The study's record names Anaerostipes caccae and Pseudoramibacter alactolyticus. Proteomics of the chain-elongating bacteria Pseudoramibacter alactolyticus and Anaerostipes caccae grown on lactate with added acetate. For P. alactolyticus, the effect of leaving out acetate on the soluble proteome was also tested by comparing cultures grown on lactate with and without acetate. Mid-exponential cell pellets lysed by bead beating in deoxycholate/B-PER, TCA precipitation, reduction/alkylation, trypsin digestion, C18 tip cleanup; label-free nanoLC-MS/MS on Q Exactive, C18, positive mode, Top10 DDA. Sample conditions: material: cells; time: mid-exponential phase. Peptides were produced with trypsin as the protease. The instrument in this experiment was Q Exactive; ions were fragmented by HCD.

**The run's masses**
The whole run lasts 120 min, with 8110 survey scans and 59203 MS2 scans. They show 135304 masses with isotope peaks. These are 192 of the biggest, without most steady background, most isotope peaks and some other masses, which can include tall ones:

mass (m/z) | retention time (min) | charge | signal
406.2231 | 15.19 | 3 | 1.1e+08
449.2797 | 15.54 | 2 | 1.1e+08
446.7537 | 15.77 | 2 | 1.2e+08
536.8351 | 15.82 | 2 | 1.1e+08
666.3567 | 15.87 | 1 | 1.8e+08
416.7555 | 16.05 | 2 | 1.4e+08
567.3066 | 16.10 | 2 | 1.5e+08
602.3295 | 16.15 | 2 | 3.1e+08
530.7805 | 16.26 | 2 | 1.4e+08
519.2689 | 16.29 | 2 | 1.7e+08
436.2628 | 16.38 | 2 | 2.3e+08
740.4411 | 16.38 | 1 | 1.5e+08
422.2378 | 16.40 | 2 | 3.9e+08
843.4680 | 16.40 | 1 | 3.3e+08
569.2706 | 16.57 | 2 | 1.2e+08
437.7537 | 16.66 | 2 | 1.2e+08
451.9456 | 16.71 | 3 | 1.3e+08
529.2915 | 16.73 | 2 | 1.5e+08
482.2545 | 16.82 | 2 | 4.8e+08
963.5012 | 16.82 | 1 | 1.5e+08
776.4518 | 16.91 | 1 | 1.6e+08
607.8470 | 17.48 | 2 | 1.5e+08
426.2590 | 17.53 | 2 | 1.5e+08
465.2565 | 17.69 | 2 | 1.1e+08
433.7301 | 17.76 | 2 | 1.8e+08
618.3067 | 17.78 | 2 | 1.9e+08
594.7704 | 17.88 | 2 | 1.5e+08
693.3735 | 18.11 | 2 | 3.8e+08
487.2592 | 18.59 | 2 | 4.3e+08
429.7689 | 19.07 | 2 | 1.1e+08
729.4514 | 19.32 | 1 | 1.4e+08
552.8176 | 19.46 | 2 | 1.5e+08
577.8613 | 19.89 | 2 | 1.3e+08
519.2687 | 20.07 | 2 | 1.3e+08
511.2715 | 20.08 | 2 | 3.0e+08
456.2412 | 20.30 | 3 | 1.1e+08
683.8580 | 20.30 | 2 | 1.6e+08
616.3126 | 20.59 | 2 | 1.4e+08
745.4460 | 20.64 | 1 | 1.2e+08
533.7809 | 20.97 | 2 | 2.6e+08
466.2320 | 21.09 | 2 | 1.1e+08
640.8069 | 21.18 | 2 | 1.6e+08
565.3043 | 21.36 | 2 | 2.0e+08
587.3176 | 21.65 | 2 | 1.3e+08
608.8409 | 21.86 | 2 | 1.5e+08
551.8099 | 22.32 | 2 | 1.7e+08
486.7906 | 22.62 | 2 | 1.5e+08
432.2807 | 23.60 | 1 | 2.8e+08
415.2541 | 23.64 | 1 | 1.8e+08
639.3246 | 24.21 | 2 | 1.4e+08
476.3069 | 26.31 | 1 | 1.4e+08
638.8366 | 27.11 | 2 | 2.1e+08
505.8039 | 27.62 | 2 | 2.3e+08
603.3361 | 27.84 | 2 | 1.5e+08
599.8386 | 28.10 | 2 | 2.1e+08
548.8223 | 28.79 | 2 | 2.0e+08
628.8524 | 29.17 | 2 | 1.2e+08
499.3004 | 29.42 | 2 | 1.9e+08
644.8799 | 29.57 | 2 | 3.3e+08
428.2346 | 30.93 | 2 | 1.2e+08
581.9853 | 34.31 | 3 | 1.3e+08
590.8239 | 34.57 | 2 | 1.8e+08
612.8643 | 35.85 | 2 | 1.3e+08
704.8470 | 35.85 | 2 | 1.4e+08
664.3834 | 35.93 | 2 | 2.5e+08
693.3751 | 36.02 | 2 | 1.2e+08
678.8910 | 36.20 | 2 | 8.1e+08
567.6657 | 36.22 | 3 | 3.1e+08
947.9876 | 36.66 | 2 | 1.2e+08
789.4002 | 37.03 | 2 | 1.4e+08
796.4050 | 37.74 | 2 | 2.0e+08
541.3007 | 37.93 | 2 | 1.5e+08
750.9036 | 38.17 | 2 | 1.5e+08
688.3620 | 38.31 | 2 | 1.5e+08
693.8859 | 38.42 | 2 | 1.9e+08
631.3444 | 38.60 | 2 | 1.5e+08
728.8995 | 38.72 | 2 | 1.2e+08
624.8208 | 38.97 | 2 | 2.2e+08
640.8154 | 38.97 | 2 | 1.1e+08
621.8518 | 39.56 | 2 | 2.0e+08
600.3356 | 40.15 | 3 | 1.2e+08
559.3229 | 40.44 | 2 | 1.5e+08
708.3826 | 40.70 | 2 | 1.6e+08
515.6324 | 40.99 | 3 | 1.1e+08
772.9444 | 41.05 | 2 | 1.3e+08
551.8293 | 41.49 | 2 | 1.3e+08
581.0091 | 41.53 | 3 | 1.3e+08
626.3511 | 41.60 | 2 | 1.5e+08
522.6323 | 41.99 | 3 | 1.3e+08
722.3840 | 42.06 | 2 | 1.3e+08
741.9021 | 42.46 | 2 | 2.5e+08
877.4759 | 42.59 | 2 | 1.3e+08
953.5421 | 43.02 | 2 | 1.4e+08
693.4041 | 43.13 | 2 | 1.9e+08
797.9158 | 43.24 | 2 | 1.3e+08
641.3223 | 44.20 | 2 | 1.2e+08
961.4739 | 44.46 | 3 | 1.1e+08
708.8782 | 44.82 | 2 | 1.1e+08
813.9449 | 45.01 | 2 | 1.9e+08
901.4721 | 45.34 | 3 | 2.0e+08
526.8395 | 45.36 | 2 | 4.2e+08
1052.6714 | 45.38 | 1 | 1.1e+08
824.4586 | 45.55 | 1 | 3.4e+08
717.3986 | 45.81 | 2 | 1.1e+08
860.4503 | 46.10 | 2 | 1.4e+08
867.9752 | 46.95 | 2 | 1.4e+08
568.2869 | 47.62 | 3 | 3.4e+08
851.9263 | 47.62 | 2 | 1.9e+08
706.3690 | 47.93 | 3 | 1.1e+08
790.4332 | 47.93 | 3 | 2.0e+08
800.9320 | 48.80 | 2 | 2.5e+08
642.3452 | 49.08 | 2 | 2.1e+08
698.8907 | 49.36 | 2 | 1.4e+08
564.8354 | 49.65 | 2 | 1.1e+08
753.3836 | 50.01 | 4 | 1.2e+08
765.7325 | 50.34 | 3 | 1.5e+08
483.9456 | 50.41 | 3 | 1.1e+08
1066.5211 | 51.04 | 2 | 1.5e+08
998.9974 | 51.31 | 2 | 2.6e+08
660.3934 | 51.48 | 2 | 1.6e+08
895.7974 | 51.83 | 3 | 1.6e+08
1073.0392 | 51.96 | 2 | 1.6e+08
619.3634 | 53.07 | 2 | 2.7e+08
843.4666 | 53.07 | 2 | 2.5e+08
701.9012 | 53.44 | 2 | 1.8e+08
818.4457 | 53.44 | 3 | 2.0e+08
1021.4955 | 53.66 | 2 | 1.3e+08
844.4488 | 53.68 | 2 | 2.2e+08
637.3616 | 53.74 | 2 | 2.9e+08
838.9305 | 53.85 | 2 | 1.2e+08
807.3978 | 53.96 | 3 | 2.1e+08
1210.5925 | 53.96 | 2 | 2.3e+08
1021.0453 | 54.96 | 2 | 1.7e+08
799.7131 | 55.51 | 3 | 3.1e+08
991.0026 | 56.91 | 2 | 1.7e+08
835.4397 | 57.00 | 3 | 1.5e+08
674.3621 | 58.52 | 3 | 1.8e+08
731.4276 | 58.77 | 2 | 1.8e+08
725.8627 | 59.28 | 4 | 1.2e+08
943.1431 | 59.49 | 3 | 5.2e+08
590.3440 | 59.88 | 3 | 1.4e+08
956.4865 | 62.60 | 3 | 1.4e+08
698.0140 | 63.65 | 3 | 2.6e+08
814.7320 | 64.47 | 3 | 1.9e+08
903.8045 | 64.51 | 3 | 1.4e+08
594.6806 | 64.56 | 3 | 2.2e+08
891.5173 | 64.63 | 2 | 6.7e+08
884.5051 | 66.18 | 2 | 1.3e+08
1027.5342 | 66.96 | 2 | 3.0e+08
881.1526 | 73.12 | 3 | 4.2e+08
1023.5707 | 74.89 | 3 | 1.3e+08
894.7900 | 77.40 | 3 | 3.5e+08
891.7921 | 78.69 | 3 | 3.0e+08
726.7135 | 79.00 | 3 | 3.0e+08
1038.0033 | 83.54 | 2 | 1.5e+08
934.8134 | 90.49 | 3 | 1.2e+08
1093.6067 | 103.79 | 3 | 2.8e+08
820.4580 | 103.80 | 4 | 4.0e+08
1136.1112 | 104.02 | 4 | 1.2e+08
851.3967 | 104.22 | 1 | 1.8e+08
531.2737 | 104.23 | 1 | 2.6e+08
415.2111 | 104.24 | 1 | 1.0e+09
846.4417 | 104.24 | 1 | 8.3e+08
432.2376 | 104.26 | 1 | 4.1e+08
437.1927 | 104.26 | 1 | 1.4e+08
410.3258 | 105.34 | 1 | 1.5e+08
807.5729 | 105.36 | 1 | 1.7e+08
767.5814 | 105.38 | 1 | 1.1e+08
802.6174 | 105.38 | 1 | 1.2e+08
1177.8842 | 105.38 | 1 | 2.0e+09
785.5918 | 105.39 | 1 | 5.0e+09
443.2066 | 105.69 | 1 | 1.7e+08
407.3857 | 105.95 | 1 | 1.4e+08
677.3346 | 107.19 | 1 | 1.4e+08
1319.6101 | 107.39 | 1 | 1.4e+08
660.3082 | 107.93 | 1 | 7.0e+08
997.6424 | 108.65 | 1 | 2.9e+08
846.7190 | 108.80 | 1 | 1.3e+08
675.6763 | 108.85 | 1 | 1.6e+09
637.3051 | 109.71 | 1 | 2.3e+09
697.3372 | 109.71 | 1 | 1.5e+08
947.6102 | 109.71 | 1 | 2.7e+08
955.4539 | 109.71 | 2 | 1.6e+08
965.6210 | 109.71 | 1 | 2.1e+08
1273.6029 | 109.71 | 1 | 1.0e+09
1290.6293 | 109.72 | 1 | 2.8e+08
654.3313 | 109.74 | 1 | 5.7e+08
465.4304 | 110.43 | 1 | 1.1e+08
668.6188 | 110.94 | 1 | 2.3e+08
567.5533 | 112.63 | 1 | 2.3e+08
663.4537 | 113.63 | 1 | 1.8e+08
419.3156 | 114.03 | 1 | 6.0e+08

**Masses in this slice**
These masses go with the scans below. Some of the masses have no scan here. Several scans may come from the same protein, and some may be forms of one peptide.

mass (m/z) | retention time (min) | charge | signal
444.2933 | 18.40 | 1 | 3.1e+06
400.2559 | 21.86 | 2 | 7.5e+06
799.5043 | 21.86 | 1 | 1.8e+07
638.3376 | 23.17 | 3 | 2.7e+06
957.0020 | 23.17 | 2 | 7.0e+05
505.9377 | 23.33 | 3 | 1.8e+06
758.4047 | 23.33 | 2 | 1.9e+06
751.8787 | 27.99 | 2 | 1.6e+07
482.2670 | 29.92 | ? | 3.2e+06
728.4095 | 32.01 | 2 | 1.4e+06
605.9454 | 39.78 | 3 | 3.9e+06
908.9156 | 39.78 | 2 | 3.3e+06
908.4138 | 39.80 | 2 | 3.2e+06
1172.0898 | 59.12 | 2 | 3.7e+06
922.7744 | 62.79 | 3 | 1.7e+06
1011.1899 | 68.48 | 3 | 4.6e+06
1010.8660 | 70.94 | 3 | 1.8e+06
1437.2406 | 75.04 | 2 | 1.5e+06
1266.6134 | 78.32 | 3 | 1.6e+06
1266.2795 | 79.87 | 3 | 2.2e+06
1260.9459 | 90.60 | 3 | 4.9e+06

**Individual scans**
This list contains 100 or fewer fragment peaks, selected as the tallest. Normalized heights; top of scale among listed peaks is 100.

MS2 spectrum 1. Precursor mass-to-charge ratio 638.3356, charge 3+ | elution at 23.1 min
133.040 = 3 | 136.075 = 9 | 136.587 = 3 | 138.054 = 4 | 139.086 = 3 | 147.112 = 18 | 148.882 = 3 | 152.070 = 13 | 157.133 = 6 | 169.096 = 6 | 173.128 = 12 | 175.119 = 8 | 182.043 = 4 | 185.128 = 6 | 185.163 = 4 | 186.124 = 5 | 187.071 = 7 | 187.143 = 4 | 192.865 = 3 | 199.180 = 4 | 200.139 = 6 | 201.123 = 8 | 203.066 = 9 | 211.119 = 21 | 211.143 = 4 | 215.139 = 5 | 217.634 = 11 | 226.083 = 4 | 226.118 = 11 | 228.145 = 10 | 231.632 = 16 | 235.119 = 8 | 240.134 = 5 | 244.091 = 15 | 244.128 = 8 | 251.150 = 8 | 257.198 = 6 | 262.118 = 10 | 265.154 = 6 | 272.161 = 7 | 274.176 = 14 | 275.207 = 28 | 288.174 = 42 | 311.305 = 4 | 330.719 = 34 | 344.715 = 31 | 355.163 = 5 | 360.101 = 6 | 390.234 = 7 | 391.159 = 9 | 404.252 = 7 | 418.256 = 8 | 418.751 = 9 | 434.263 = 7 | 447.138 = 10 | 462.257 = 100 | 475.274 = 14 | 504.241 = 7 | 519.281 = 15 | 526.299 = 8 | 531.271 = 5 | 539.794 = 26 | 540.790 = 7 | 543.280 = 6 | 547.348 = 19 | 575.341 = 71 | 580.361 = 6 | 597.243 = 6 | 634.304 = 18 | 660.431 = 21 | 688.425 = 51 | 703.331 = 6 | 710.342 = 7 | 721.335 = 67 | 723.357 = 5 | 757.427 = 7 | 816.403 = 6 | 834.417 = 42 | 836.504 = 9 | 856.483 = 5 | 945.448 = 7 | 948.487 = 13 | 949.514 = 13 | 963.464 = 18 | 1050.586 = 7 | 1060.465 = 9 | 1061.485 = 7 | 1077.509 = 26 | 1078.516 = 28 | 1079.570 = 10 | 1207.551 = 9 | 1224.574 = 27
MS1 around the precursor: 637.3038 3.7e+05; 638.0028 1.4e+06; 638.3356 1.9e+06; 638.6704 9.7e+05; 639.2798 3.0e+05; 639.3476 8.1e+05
Explained peaks: y1 147.112, y2 275.207, y3 390.234, y4 519.281, y5 634.304, y6 721.335, y7 834.417, y8 963.464, y9 1077.509, y10 1224.574, b2 228.145, b4 462.257, b4^2 231.632, b5 575.341, b5^2 288.174, b6 688.425, b6^2 344.715, b8^2 475.274, b9^2 539.794, y2-H2O 257.198, y6-H2O 703.331, y7-H2O 816.403, y8-H2O 945.448, y10-NH3 1207.551, b2-NH3 211.119, a4 434.263, a5 547.348, a6 660.431, internal-LS-CO 173.128, internal-LS 201.123, internal-SD 203.066, internal-NE-H2O 226.083, internal-PH 235.119, internal-NE 244.091, internal-DK 244.128, internal-HL 251.150, internal-FN 262.118, internal-DED 360.101, internal-FNE 391.159, internal-SDED 447.138, y9+i 1078.516
Likeliest peptide: ARPHLIFNELSDEDKK with an M+1 precursor
Confidence: 99%
From: FAD dependent oxidoreductase (HMP0721_2298, E6MJW3)

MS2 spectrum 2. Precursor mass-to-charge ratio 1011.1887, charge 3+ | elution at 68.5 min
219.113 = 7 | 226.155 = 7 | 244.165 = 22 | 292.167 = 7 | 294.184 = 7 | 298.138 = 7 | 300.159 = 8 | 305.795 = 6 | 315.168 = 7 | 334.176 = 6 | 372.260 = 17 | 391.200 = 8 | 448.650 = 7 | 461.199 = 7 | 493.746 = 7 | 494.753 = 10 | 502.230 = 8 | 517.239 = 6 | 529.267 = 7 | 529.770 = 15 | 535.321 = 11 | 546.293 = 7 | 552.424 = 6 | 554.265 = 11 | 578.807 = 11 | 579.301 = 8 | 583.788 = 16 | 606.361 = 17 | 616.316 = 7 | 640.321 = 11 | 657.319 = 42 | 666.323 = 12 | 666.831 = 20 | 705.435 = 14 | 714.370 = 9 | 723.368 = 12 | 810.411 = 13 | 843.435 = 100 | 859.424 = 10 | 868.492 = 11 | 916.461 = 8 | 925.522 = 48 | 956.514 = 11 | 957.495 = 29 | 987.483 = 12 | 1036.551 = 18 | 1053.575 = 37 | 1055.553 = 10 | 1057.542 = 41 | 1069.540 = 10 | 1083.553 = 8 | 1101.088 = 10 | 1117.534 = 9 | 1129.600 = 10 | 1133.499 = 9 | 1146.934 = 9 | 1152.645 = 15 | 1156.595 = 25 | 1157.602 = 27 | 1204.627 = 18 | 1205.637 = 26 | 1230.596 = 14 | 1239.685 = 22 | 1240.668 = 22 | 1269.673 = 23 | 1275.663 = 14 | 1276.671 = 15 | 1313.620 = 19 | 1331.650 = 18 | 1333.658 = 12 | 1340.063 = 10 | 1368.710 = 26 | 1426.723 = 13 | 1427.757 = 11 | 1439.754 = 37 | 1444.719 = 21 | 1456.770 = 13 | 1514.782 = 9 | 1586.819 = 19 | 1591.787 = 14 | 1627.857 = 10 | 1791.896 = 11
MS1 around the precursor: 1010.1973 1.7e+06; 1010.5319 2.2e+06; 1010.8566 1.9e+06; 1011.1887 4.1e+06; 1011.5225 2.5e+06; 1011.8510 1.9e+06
Explained peaks: y8 843.435, y9 956.514, y11 1204.627, y12 1275.663, b10^2 493.746, b11 1057.542, b11^2 529.267, b12 1156.595, b12^2 578.807, b13 1269.673, b25-H2O^2 1205.637, internal-GSVA 315.168, b11^2+i 529.770, b12+i 1157.602, y12+i 1276.671
Likeliest peptide: RGVTTAEEAAAVIGEGLQ(+0.98)AFTIPGSVAEQR with an M+2 precursor
Confidence: 50%
Also possible: RGVTTAEEAAAVIGEGLQAFTIPGSVAEQR with an M+3 precursor (prob. 40%)
From: GGGtGRT protein (HMP0721_1177, E6MGP4)

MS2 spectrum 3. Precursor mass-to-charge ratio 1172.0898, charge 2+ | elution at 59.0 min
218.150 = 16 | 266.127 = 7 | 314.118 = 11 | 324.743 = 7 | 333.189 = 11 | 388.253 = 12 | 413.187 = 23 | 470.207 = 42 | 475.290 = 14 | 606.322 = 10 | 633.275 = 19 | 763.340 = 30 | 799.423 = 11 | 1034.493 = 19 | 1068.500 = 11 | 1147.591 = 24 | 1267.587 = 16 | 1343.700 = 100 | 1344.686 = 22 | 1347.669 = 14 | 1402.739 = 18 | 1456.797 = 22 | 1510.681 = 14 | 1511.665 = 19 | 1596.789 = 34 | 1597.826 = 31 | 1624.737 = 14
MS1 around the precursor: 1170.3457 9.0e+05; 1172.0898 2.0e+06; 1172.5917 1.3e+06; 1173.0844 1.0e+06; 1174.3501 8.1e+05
Explained peaks: y3 333.189, y7 763.340, y10 1034.493, y11 1147.591, y13 1343.700, y14 1456.797
Likeliest peptide: GLLEEDTELPVLGTIPSMDSAR
Confidence: 90%
From: Chain length determinant protein (HMP0721_0696, E6MFB3)

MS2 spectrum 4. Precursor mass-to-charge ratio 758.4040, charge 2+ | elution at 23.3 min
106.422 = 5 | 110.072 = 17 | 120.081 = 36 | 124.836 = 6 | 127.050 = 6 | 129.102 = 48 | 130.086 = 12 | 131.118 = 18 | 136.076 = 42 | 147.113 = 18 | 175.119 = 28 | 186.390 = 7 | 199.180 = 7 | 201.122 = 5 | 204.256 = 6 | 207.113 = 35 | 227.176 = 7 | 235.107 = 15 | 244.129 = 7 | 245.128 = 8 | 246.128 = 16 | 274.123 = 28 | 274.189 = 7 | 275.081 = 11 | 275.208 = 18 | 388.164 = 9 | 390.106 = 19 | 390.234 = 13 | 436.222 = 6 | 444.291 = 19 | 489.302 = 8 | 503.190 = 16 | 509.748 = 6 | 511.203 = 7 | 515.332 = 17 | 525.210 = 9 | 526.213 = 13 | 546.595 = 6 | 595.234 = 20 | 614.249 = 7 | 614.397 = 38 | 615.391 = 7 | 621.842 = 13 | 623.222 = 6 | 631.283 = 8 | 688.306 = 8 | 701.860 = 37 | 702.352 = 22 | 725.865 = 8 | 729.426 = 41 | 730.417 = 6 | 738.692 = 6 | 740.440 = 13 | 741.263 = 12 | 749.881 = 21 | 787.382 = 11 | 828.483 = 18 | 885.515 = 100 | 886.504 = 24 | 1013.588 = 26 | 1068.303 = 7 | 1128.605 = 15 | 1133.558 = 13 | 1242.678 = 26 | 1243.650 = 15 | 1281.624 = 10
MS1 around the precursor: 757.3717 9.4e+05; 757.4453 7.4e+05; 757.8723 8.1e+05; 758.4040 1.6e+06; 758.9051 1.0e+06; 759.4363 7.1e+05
Explained peaks: y1 175.119, y2 274.189, y4 444.291, y5 515.332, y6 614.397, y7 729.426, y8 828.483, y9 885.515, y12 1242.678, y12^2 621.842, y13^2 701.860, b2 274.123, b3 388.164, b4 503.190, b5 631.283, b6 688.306, b7 787.382, b5-NH3 614.249, a2 246.128, p-NH3^2 749.881, internal-DK 244.129, internal-C(+57.02)N 275.081, internal-C(+57.02)ND 390.106
Likeliest peptide: IC(+57.02)NDKGVDVAGIVR
Confidence: 99%
From: GGGtGRT protein (HMP0721_1177, E6MGP4)

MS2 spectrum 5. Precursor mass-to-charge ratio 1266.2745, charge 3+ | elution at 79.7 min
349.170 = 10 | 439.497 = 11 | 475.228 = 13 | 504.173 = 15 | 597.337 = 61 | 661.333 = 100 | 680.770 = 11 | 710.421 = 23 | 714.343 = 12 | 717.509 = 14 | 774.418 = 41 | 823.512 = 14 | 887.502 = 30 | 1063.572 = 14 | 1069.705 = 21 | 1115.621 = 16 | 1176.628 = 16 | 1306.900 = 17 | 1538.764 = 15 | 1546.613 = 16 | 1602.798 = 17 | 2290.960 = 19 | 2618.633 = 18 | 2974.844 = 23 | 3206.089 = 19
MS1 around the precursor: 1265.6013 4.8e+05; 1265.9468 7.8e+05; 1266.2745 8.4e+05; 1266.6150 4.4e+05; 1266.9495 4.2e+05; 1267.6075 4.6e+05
Explained peaks: y5 661.333, y6 774.418, y7 887.502, y9 1115.621, b4 475.228, y5-CH4SO 597.337, y6-CH4SO 710.421, internal-C(+57.02)VED 504.173
Likeliest peptide: NFVNFAGYESPGLTSAPAAAYYC(+57.02)VEDIILPM(+15.99)LER with an M+2 precursor
Confidence: 50%
Also possible: NFVNFAGYESPGLTSAPAAAYYC(+57.02)VEDIILP(+15.99)MLER with an M+2 precursor (prob. 5%)
From: FAD dependent oxidoreductase (HMP0721_2298, E6MJW3), if the peptide is right

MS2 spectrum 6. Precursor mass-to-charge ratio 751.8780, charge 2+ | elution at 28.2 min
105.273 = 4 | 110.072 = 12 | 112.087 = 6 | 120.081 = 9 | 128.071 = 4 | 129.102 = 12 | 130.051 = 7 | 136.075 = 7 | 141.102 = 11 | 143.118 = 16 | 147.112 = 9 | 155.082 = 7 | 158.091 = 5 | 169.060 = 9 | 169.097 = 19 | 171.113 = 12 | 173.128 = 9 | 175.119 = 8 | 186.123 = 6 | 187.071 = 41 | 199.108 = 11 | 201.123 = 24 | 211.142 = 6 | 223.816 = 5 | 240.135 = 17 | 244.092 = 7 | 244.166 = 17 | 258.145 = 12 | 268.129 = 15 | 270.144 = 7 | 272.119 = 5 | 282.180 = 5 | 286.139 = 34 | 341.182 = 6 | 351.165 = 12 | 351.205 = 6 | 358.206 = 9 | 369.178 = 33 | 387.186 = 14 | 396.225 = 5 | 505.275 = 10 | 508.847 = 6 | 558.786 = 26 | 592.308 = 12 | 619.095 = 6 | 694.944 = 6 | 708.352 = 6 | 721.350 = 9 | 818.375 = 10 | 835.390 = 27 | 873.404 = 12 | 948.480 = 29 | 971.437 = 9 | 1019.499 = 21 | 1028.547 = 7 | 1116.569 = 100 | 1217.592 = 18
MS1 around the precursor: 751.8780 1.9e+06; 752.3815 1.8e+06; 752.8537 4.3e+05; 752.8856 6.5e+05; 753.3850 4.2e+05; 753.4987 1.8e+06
Explained peaks: y1 147.112, y2 244.166, y3 358.206, y4 505.275, y5 592.308, y6 721.350, y7 835.390, y8 948.480, y10 1116.569, y10^2 558.786, b2 187.071, b3 286.139, b4 387.186, y1-H2O 129.102, y3-NH3 341.182, y7-NH3 818.375, b2-H2O 169.060, b3-H2O 268.129, b4-H2O 369.178, a3 258.145, internal-PA-CO 141.102, internal-PA 169.097, internal-TP-CO 171.113, internal-VT-CO 173.128, internal-TP 199.108, internal-VT 201.123, internal-NE 244.092, internal-TPA 270.144, internal-PAI 282.180, internal-PAIN 396.225, immonium F 120.081
Likeliest peptide: EGVTPAINESFNPK
Confidence: 99%
From: FAD dependent oxidoreductase (HMP0721_2298, E6MJW3)

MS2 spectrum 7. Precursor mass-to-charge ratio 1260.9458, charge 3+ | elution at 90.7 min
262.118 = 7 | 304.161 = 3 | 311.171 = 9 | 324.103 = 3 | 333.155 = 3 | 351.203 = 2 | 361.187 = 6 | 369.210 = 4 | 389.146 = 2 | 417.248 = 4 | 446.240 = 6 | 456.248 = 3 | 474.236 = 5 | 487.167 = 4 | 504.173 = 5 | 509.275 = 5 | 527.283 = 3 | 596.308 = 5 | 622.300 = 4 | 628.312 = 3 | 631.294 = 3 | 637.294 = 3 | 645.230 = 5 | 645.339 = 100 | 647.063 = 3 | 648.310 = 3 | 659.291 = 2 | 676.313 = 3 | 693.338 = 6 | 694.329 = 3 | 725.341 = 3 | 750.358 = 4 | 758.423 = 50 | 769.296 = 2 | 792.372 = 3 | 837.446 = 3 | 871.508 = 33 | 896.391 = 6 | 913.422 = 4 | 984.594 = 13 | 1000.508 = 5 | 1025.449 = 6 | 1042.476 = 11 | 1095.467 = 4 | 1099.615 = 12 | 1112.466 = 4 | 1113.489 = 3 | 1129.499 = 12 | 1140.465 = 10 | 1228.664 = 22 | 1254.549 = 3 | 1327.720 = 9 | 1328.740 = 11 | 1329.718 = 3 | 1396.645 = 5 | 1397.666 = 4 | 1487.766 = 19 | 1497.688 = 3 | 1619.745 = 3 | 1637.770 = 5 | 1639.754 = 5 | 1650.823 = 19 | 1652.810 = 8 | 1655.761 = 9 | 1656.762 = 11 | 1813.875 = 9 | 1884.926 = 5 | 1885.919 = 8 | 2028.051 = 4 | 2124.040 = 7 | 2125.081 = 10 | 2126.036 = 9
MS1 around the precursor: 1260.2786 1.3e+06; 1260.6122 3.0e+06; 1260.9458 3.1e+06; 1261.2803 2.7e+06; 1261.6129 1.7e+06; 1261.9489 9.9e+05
Explained peaks: y2 304.161, y3 417.248, y5 645.339, y6 758.423, y7 871.508, y8 984.594, y9 1099.615, y10 1228.664, y11 1327.720, y12 1487.766, y13 1650.823, y14 1813.875, y15 1884.926, y18 2124.040, y30^2 1652.810, b2 262.118, b3 361.187, b5 622.300, b6 693.338, b7 750.358, b8 913.422, b9 1042.476, b10 1129.499, b13 1396.645, b14 1497.688, b16 1655.761, y5-NH3 628.312, b6-NH3 676.313, b8-NH3 896.391, b9-NH3 1025.449, b10-NH3 1112.466, b16-H2O 1637.770, internal-APAA 311.171, internal-YC(+57.02) 324.103, internal-NFA 333.155, internal-C(+57.02)VE 389.146, internal-PGLTS 456.248, internal-PAAAY 474.236, internal-YYC(+57.02) 487.167, internal-C(+57.02)VED 504.173, internal-PGLTSA 527.283, b16+i 1656.762, y15+i 1885.919
Likeliest peptide: NFVNFAGYESPGLTSAPAAAYYC(+57.02)VEDIILPMLER with an M+2 precursor
Confidence: 99%
From: FAD dependent oxidoreductase (HMP0721_2298, E6MJW3)

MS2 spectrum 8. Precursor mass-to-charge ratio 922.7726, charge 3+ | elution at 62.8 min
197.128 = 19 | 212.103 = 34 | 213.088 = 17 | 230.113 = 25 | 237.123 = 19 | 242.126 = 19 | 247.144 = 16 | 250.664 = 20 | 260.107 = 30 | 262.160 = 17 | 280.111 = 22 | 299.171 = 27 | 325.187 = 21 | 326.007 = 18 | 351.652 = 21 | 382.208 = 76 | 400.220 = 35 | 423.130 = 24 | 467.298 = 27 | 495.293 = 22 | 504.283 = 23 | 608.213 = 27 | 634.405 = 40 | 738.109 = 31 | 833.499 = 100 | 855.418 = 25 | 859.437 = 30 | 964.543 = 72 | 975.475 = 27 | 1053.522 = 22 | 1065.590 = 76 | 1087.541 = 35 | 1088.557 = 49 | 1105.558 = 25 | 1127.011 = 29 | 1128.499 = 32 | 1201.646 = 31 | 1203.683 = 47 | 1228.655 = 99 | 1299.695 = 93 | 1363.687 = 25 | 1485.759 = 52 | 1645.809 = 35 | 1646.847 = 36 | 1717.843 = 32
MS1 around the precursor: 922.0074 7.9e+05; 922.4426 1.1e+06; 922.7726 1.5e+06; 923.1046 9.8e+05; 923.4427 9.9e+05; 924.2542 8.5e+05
Explained peaks: y5 634.405, y8 833.499, y9 964.543, y10 1065.590, y11 1228.655, y12 1299.695, y13 1485.759, y14 1645.809, y19^2 1127.011, b3 299.171, b4 400.220, b4-H2O 382.208, b5-H2O 495.293, internal-QT-H2O 212.103, internal-QT 230.113, internal-MGA 260.107
Likeliest peptide: GIQTIC(+57.02)FDNAC(+57.02)WAYTMGAALAFKR with an M+1 precursor
Confidence: 90%
From: GGGtGRT protein (HMP0721_1177, E6MGP4)

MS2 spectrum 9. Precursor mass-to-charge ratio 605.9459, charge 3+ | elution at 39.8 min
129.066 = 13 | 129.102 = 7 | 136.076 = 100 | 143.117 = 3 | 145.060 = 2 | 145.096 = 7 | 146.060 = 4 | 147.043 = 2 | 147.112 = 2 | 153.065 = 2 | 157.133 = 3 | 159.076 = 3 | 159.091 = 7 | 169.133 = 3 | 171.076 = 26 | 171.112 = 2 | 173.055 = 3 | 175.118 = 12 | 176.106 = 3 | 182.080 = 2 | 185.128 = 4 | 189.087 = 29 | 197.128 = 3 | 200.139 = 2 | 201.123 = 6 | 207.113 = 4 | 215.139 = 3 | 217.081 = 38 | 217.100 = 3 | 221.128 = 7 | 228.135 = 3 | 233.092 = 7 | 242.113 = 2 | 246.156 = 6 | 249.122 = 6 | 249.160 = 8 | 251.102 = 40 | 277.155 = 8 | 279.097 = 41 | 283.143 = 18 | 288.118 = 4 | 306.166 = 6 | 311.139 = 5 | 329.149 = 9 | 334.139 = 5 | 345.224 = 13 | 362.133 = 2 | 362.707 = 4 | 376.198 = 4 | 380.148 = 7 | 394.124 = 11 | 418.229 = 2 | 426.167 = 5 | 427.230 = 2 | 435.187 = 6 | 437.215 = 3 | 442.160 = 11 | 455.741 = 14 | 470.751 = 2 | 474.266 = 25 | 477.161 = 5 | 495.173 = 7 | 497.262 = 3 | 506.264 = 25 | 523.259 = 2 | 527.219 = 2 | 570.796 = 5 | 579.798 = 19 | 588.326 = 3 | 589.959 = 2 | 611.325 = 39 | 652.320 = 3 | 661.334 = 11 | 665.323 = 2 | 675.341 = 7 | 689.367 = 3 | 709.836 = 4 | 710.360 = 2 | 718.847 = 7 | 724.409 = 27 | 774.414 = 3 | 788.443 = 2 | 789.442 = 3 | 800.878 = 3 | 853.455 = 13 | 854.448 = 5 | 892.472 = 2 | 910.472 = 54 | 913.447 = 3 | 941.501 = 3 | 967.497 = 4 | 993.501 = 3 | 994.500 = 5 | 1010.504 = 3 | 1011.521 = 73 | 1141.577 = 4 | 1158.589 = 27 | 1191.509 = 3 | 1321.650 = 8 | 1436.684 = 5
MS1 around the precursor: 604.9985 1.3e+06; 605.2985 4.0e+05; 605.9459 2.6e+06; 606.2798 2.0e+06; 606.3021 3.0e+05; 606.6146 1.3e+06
Explained peaks: y1 175.118, y2 246.156, y3 345.224, y4 474.266, y5 611.325, y5^2 306.166, y6 724.409, y6^2 362.707, y7 853.455, y7^2 427.230, y8 910.472, y8^2 455.741, y9 1011.521, y9^2 506.264, y10 1158.589, y10^2 579.798, y11 1321.650, y11^2 661.334, y12 1436.684, y12^2 718.847, b2 217.081, b3 380.148, b4 495.173, y7-H2O^2 418.229, y9-H2O 993.501, y9-NH3 994.500, y9-H2O^2 497.262, y10-H2O^2 570.796, y11-H2O^2 652.320, y12-H2O^2 709.836, b3-H2O 362.133, b4-H2O 477.161, a2 189.087, internal-VA-CO 143.117, internal-TG 159.076, internal-VA 171.112, internal-FT-CO 221.128, internal-FT 249.122, internal-DY-CO 251.102, internal-DY 279.097, internal-YF-CO 283.143, internal-TGE 288.118, internal-YF 311.139, internal-DYD 394.124, internal-DYF 426.167, internal-FTGE 435.187, internal-GELH 437.215, internal-YDY 442.160, immonium Y 136.076
Likeliest peptide: TDYDYFTGELHEVAR
Confidence: 99%
From: GGGtGRT protein (HMP0721_1177, E6MGP4)

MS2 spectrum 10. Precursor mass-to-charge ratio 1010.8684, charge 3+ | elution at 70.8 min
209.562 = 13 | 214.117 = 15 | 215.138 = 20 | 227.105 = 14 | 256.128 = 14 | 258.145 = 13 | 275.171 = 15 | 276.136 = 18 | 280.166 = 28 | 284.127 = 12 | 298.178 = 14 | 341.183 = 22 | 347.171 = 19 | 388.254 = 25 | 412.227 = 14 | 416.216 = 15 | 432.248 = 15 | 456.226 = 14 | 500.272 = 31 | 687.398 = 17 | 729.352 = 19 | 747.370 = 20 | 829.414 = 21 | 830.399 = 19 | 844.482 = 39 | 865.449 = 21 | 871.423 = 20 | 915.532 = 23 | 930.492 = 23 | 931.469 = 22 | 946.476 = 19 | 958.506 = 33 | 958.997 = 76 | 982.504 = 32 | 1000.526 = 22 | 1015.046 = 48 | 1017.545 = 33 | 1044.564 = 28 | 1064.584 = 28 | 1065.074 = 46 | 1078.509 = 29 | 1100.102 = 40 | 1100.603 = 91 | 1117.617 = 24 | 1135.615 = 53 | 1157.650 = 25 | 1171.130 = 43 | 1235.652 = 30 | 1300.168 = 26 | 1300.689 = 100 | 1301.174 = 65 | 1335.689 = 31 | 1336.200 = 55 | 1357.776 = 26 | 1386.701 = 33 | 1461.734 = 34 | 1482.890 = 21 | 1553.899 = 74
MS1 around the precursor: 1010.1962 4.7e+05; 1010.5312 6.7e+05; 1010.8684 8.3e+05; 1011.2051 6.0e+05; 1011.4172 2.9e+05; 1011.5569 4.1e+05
Explained peaks: y9^2 500.272, y18^2 958.506, y19^2 1015.046, y20^2 1064.584, y21^2 1100.102, y22^2 1135.615, y23^2 1171.130, y24^2 1235.652, y25^2 1300.168, y26^2 1335.689, b3 258.145, b9 830.399, y9-NH3 982.504, b4-H2O 341.183, b5-H2O 412.227, internal-AAA 214.117, internal-QAF 347.171, y21^2+i 1100.603, y26^2+i 1336.200
Likeliest peptide: GVTTAEEAAAVIGEGLQAFTIPGSVAEQRR with an M+2 precursor
Confidence: 90%
From: GGGtGRT protein (HMP0721_1177, E6MGP4)

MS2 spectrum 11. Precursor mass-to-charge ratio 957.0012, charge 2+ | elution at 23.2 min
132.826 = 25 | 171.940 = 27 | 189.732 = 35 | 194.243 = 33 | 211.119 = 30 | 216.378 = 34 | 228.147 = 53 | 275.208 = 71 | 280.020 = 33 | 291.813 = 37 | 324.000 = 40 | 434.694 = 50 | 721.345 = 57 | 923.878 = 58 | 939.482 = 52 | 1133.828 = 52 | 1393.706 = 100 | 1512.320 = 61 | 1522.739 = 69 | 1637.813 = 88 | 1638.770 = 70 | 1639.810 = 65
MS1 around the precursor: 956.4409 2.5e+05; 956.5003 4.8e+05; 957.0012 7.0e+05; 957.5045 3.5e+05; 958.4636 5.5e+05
Explained peaks: y2 275.208, y6 721.345, b2 228.147, b12 1393.706, b13 1522.739, b14 1637.813, b2-NH3 211.119
Likeliest peptide: ARPHLIFNELSDEDKK with an M+1 precursor
Confidence: 50%
From: FAD dependent oxidoreductase (HMP0721_2298, E6MJW3), if the peptide is right

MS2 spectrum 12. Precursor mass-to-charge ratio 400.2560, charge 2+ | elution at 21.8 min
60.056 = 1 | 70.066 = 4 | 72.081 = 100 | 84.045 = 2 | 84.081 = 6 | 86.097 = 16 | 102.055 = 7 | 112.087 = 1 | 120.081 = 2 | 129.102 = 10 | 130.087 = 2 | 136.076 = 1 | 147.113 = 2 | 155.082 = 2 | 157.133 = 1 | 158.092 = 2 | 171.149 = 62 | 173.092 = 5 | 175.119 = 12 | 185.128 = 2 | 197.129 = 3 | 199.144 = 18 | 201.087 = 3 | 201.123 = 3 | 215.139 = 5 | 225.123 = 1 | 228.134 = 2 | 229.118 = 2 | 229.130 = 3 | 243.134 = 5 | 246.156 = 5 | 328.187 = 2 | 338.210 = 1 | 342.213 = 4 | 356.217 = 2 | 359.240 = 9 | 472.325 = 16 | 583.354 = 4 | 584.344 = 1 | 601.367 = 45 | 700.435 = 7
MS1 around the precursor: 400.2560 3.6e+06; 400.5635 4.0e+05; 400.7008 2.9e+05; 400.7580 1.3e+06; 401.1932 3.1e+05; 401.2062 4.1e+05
Explained peaks: y1 175.119, y2 246.156, y3 359.240, y4 472.325, y5 601.367, y6 700.435, b2 199.144, b3 328.187, y1-NH3 158.092, y2-NH3 229.130, y3-NH3 342.213, y5-H2O 583.354, y5-NH3 584.344, a2 171.149, internal-LA-CO 157.133, internal-LA 185.128, internal-VE-CO 201.123, internal-EI-CO 215.139, internal-EI-H2O 225.123, internal-VE 229.118, internal-EI 243.134, internal-EIL-H2O 338.210, internal-EIL 356.217, immonium V 72.081, immonium E-H2O 84.045, immonium L/I 86.097, immonium E 102.055, immonium R-NH3 112.087
Likeliest peptide: VVEILAR
Confidence: 99%
From: FAD dependent oxidoreductase (HMP0721_2298, E6MJW3)

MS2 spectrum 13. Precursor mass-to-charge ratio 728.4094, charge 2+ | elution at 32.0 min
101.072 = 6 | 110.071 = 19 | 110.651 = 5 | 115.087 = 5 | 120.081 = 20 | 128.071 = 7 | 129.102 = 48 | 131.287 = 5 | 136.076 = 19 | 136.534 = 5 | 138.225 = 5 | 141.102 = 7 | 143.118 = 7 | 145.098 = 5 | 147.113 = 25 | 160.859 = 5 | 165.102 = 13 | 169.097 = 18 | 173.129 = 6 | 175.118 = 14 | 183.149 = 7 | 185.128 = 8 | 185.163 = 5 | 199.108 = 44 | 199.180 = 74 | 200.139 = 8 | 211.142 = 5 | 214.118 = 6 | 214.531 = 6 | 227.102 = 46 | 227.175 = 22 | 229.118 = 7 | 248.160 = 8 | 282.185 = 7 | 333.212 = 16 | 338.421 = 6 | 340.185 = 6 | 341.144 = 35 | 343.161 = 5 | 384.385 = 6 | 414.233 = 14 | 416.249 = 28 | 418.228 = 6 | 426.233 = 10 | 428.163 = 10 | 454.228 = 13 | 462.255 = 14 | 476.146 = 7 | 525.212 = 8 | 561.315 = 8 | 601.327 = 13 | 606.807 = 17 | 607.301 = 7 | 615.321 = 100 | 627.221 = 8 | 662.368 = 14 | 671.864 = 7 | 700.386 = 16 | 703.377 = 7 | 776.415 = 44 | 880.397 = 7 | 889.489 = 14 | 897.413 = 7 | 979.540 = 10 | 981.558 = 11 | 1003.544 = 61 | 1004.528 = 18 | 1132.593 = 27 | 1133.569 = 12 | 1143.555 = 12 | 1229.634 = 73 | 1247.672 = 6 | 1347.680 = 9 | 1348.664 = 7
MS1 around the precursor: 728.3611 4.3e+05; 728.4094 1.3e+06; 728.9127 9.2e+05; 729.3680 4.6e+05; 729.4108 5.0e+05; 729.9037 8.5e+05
Explained peaks: y1 147.113, y3 333.212, y4 462.255, y6 662.368, y7 776.415, y8 889.489, y9 1003.544, y10 1132.593, y11 1229.634, y11^2 615.321, y12^2 671.864, b2 227.175, y1-H2O 129.102, y11-NH3^2 606.807, a2 199.180, internal-LP-CO 183.149, internal-PE-CO 199.108, internal-LP 211.142, internal-PE 227.102, internal-VE 229.118, internal-LPE 340.185, internal-PEN 341.144, internal-LPEN 454.228
Likeliest peptide: ILPENLNTVESVK
Confidence: 99%
From: Chain length determinant protein (HMP0721_0696, E6MFB3)

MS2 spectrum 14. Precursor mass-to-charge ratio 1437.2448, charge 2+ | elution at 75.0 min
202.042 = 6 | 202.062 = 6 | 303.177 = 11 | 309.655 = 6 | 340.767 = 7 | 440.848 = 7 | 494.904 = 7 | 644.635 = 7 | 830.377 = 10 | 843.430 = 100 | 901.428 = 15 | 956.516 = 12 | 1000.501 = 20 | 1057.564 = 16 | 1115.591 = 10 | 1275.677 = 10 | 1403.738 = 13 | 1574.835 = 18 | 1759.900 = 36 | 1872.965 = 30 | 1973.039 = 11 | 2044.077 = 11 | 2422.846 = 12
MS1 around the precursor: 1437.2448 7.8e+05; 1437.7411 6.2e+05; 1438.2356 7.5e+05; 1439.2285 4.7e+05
Explained peaks: y2 303.177, y8 843.430, y9 956.516, y10 1057.564, y12 1275.677, y13 1403.738, y17 1759.900, y18 1872.965, b9 830.377, b10 901.428, b11 1000.501
Likeliest peptide: GVTTAEEAAAVIGEGLQAFTIPGSVAEQR with an M+1 precursor
Confidence: 90%
From: GGGtGRT protein (HMP0721_1177, E6MGP4)

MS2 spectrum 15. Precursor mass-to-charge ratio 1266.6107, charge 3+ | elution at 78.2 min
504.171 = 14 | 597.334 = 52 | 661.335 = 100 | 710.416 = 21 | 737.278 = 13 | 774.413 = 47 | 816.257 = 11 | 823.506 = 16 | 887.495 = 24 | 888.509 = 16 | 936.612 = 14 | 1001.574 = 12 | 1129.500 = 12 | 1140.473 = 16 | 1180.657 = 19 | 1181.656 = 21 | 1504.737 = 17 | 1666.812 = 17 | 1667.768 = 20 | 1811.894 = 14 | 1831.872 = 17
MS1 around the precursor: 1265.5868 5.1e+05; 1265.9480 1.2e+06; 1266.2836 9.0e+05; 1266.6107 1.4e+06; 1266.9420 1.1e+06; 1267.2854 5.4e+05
Explained peaks: y5 661.335, y6 774.413, y7 887.495, y13 1666.812, b10 1129.500, y5-CH4SO 597.334, y6-CH4SO 710.416, y7-CH4SO 823.506, y10-CH4SO 1180.657, y14-H2O 1811.894, y33-H2O^2 1831.872, internal-C(+57.02)VED 504.171, y10-CH4SO+i 1181.656
Likeliest peptide: NFVNFAGYESPGLTSAPAAAYYC(+57.02)VEDIILPM(+15.99)LER with an M+3 precursor
Confidence: 50%
Also possible: NFVNFAGYESPGLTSAPAAAYYC(+57.02)VEDIILP(+15.99)MLER with an M+3 precursor (prob. 5%)
From: FAD dependent oxidoreductase (HMP0721_2298, E6MJW3), if the peptide is right

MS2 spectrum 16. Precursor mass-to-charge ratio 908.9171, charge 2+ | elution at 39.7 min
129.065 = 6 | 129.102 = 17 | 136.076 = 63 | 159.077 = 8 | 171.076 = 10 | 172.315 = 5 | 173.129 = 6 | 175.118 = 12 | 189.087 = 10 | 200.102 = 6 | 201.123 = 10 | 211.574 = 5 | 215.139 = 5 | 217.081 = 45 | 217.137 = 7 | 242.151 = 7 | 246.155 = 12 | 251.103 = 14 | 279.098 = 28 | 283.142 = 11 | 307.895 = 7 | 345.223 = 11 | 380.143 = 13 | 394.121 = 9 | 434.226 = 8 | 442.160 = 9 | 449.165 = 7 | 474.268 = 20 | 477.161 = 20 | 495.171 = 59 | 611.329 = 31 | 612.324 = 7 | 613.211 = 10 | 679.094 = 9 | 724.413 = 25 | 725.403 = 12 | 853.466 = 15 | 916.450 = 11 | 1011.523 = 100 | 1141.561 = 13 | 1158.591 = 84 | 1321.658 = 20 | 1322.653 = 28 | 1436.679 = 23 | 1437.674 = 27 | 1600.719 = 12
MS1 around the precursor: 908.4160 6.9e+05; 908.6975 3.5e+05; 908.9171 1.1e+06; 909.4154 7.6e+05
Explained peaks: y1 175.118, y2 246.155, y3 345.223, y4 474.268, y5 611.329, y6 724.413, y7 853.466, y9 1011.523, y10 1158.591, y11 1321.658, y12 1436.679, b2 217.081, b3 380.143, b4 495.171, y10-NH3 1141.561, b4-H2O 477.161, a2 189.087, internal-TG 159.077, internal-DY-CO 251.103, internal-DY 279.098, internal-DYD 394.121, internal-YDY 442.160, immonium Y 136.076, y11+i 1322.653, y12+i 1437.674
Likeliest peptide: TDYDYFTGELHEVAR with an M+1 precursor
Confidence: 99%
From: GGGtGRT protein (HMP0721_1177, E6MGP4)

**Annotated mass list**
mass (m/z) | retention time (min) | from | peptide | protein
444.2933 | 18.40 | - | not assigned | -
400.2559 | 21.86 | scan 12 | VVEILAR | FAD dependent oxidoreductase (E6MJW3)
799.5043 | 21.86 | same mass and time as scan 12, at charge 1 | VVEILAR | FAD dependent oxidoreductase (E6MJW3)
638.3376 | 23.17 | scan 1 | ARPHLIFNELSDEDKK with an M+1 precursor | FAD dependent oxidoreductase (E6MJW3)
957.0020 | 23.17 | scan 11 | ARPHLIFNELSDEDKK with an M+1 precursor (uncertain) | FAD dependent oxidoreductase (E6MJW3), if the peptide is right
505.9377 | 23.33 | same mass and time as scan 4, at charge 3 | IC(+57.02)NDKGVDVAGIVR | GGGtGRT protein (E6MGP4)
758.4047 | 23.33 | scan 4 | IC(+57.02)NDKGVDVAGIVR | GGGtGRT protein (E6MGP4)
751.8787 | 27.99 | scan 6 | EGVTPAINESFNPK | FAD dependent oxidoreductase (E6MJW3)
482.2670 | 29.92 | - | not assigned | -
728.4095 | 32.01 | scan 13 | ILPENLNTVESVK | Chain length determinant protein (E6MFB3)
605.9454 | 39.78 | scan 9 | TDYDYFTGELHEVAR | GGGtGRT protein (E6MGP4)
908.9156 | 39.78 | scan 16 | TDYDYFTGELHEVAR with an M+1 precursor | GGGtGRT protein (E6MGP4)
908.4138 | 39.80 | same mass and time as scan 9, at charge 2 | TDYDYFTGELHEVAR | GGGtGRT protein (E6MGP4)
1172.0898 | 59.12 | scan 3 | GLLEEDTELPVLGTIPSMDSAR | Chain length determinant protein (E6MFB3)
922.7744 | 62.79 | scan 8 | GIQTIC(+57.02)FDNAC(+57.02)WAYTMGAALAFKR with an M+1 precursor | GGGtGRT protein (E6MGP4)
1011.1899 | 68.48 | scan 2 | RGVTTAEEAAAVIGEGLQ(+0.98)AFTIPGSVAEQR with an M+2 precursor (uncertain) | GGGtGRT protein (E6MGP4)
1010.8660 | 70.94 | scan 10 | GVTTAEEAAAVIGEGLQAFTIPGSVAEQRR with an M+2 precursor | GGGtGRT protein (E6MGP4)
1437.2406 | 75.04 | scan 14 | GVTTAEEAAAVIGEGLQAFTIPGSVAEQR with an M+1 precursor | GGGtGRT protein (E6MGP4)
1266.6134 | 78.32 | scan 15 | NFVNFAGYESPGLTSAPAAAYYC(+57.02)VEDIILPM(+15.99)LER with an M+3 precursor (uncertain) | FAD dependent oxidoreductase (E6MJW3), if the peptide is right
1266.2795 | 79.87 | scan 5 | NFVNFAGYESPGLTSAPAAAYYC(+57.02)VEDIILPM(+15.99)LER with an M+2 precursor (only a guess) | FAD dependent oxidoreductase (E6MJW3), if the peptide is right
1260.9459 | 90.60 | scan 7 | NFVNFAGYESPGLTSAPAAAYYC(+57.02)VEDIILPMLER with an M+2 precursor | FAD dependent oxidoreductase (E6MJW3)

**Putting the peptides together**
- Scans 1, 6, 7 and 12: 4 peptides of FAD dependent oxidoreductase (HMP0721_2298, E6MJW3). These scans cover residues 357-420 and 480-486 of its 514 residues. Scans 5, 11 and 15 may belong here too.
- Scans 2, 4, 8, 9, 10, 14 and 16: 6 peptides of GGGtGRT protein (HMP0721_1177, E6MGP4). These scans cover residues 32-99 and 175-189 of its 332 residues.
- Scans 3 and 13: 2 peptides of Chain length determinant protein (HMP0721_0696, E6MFB3). These scans cover residues 153-165 and 212-233 of its 239 residues.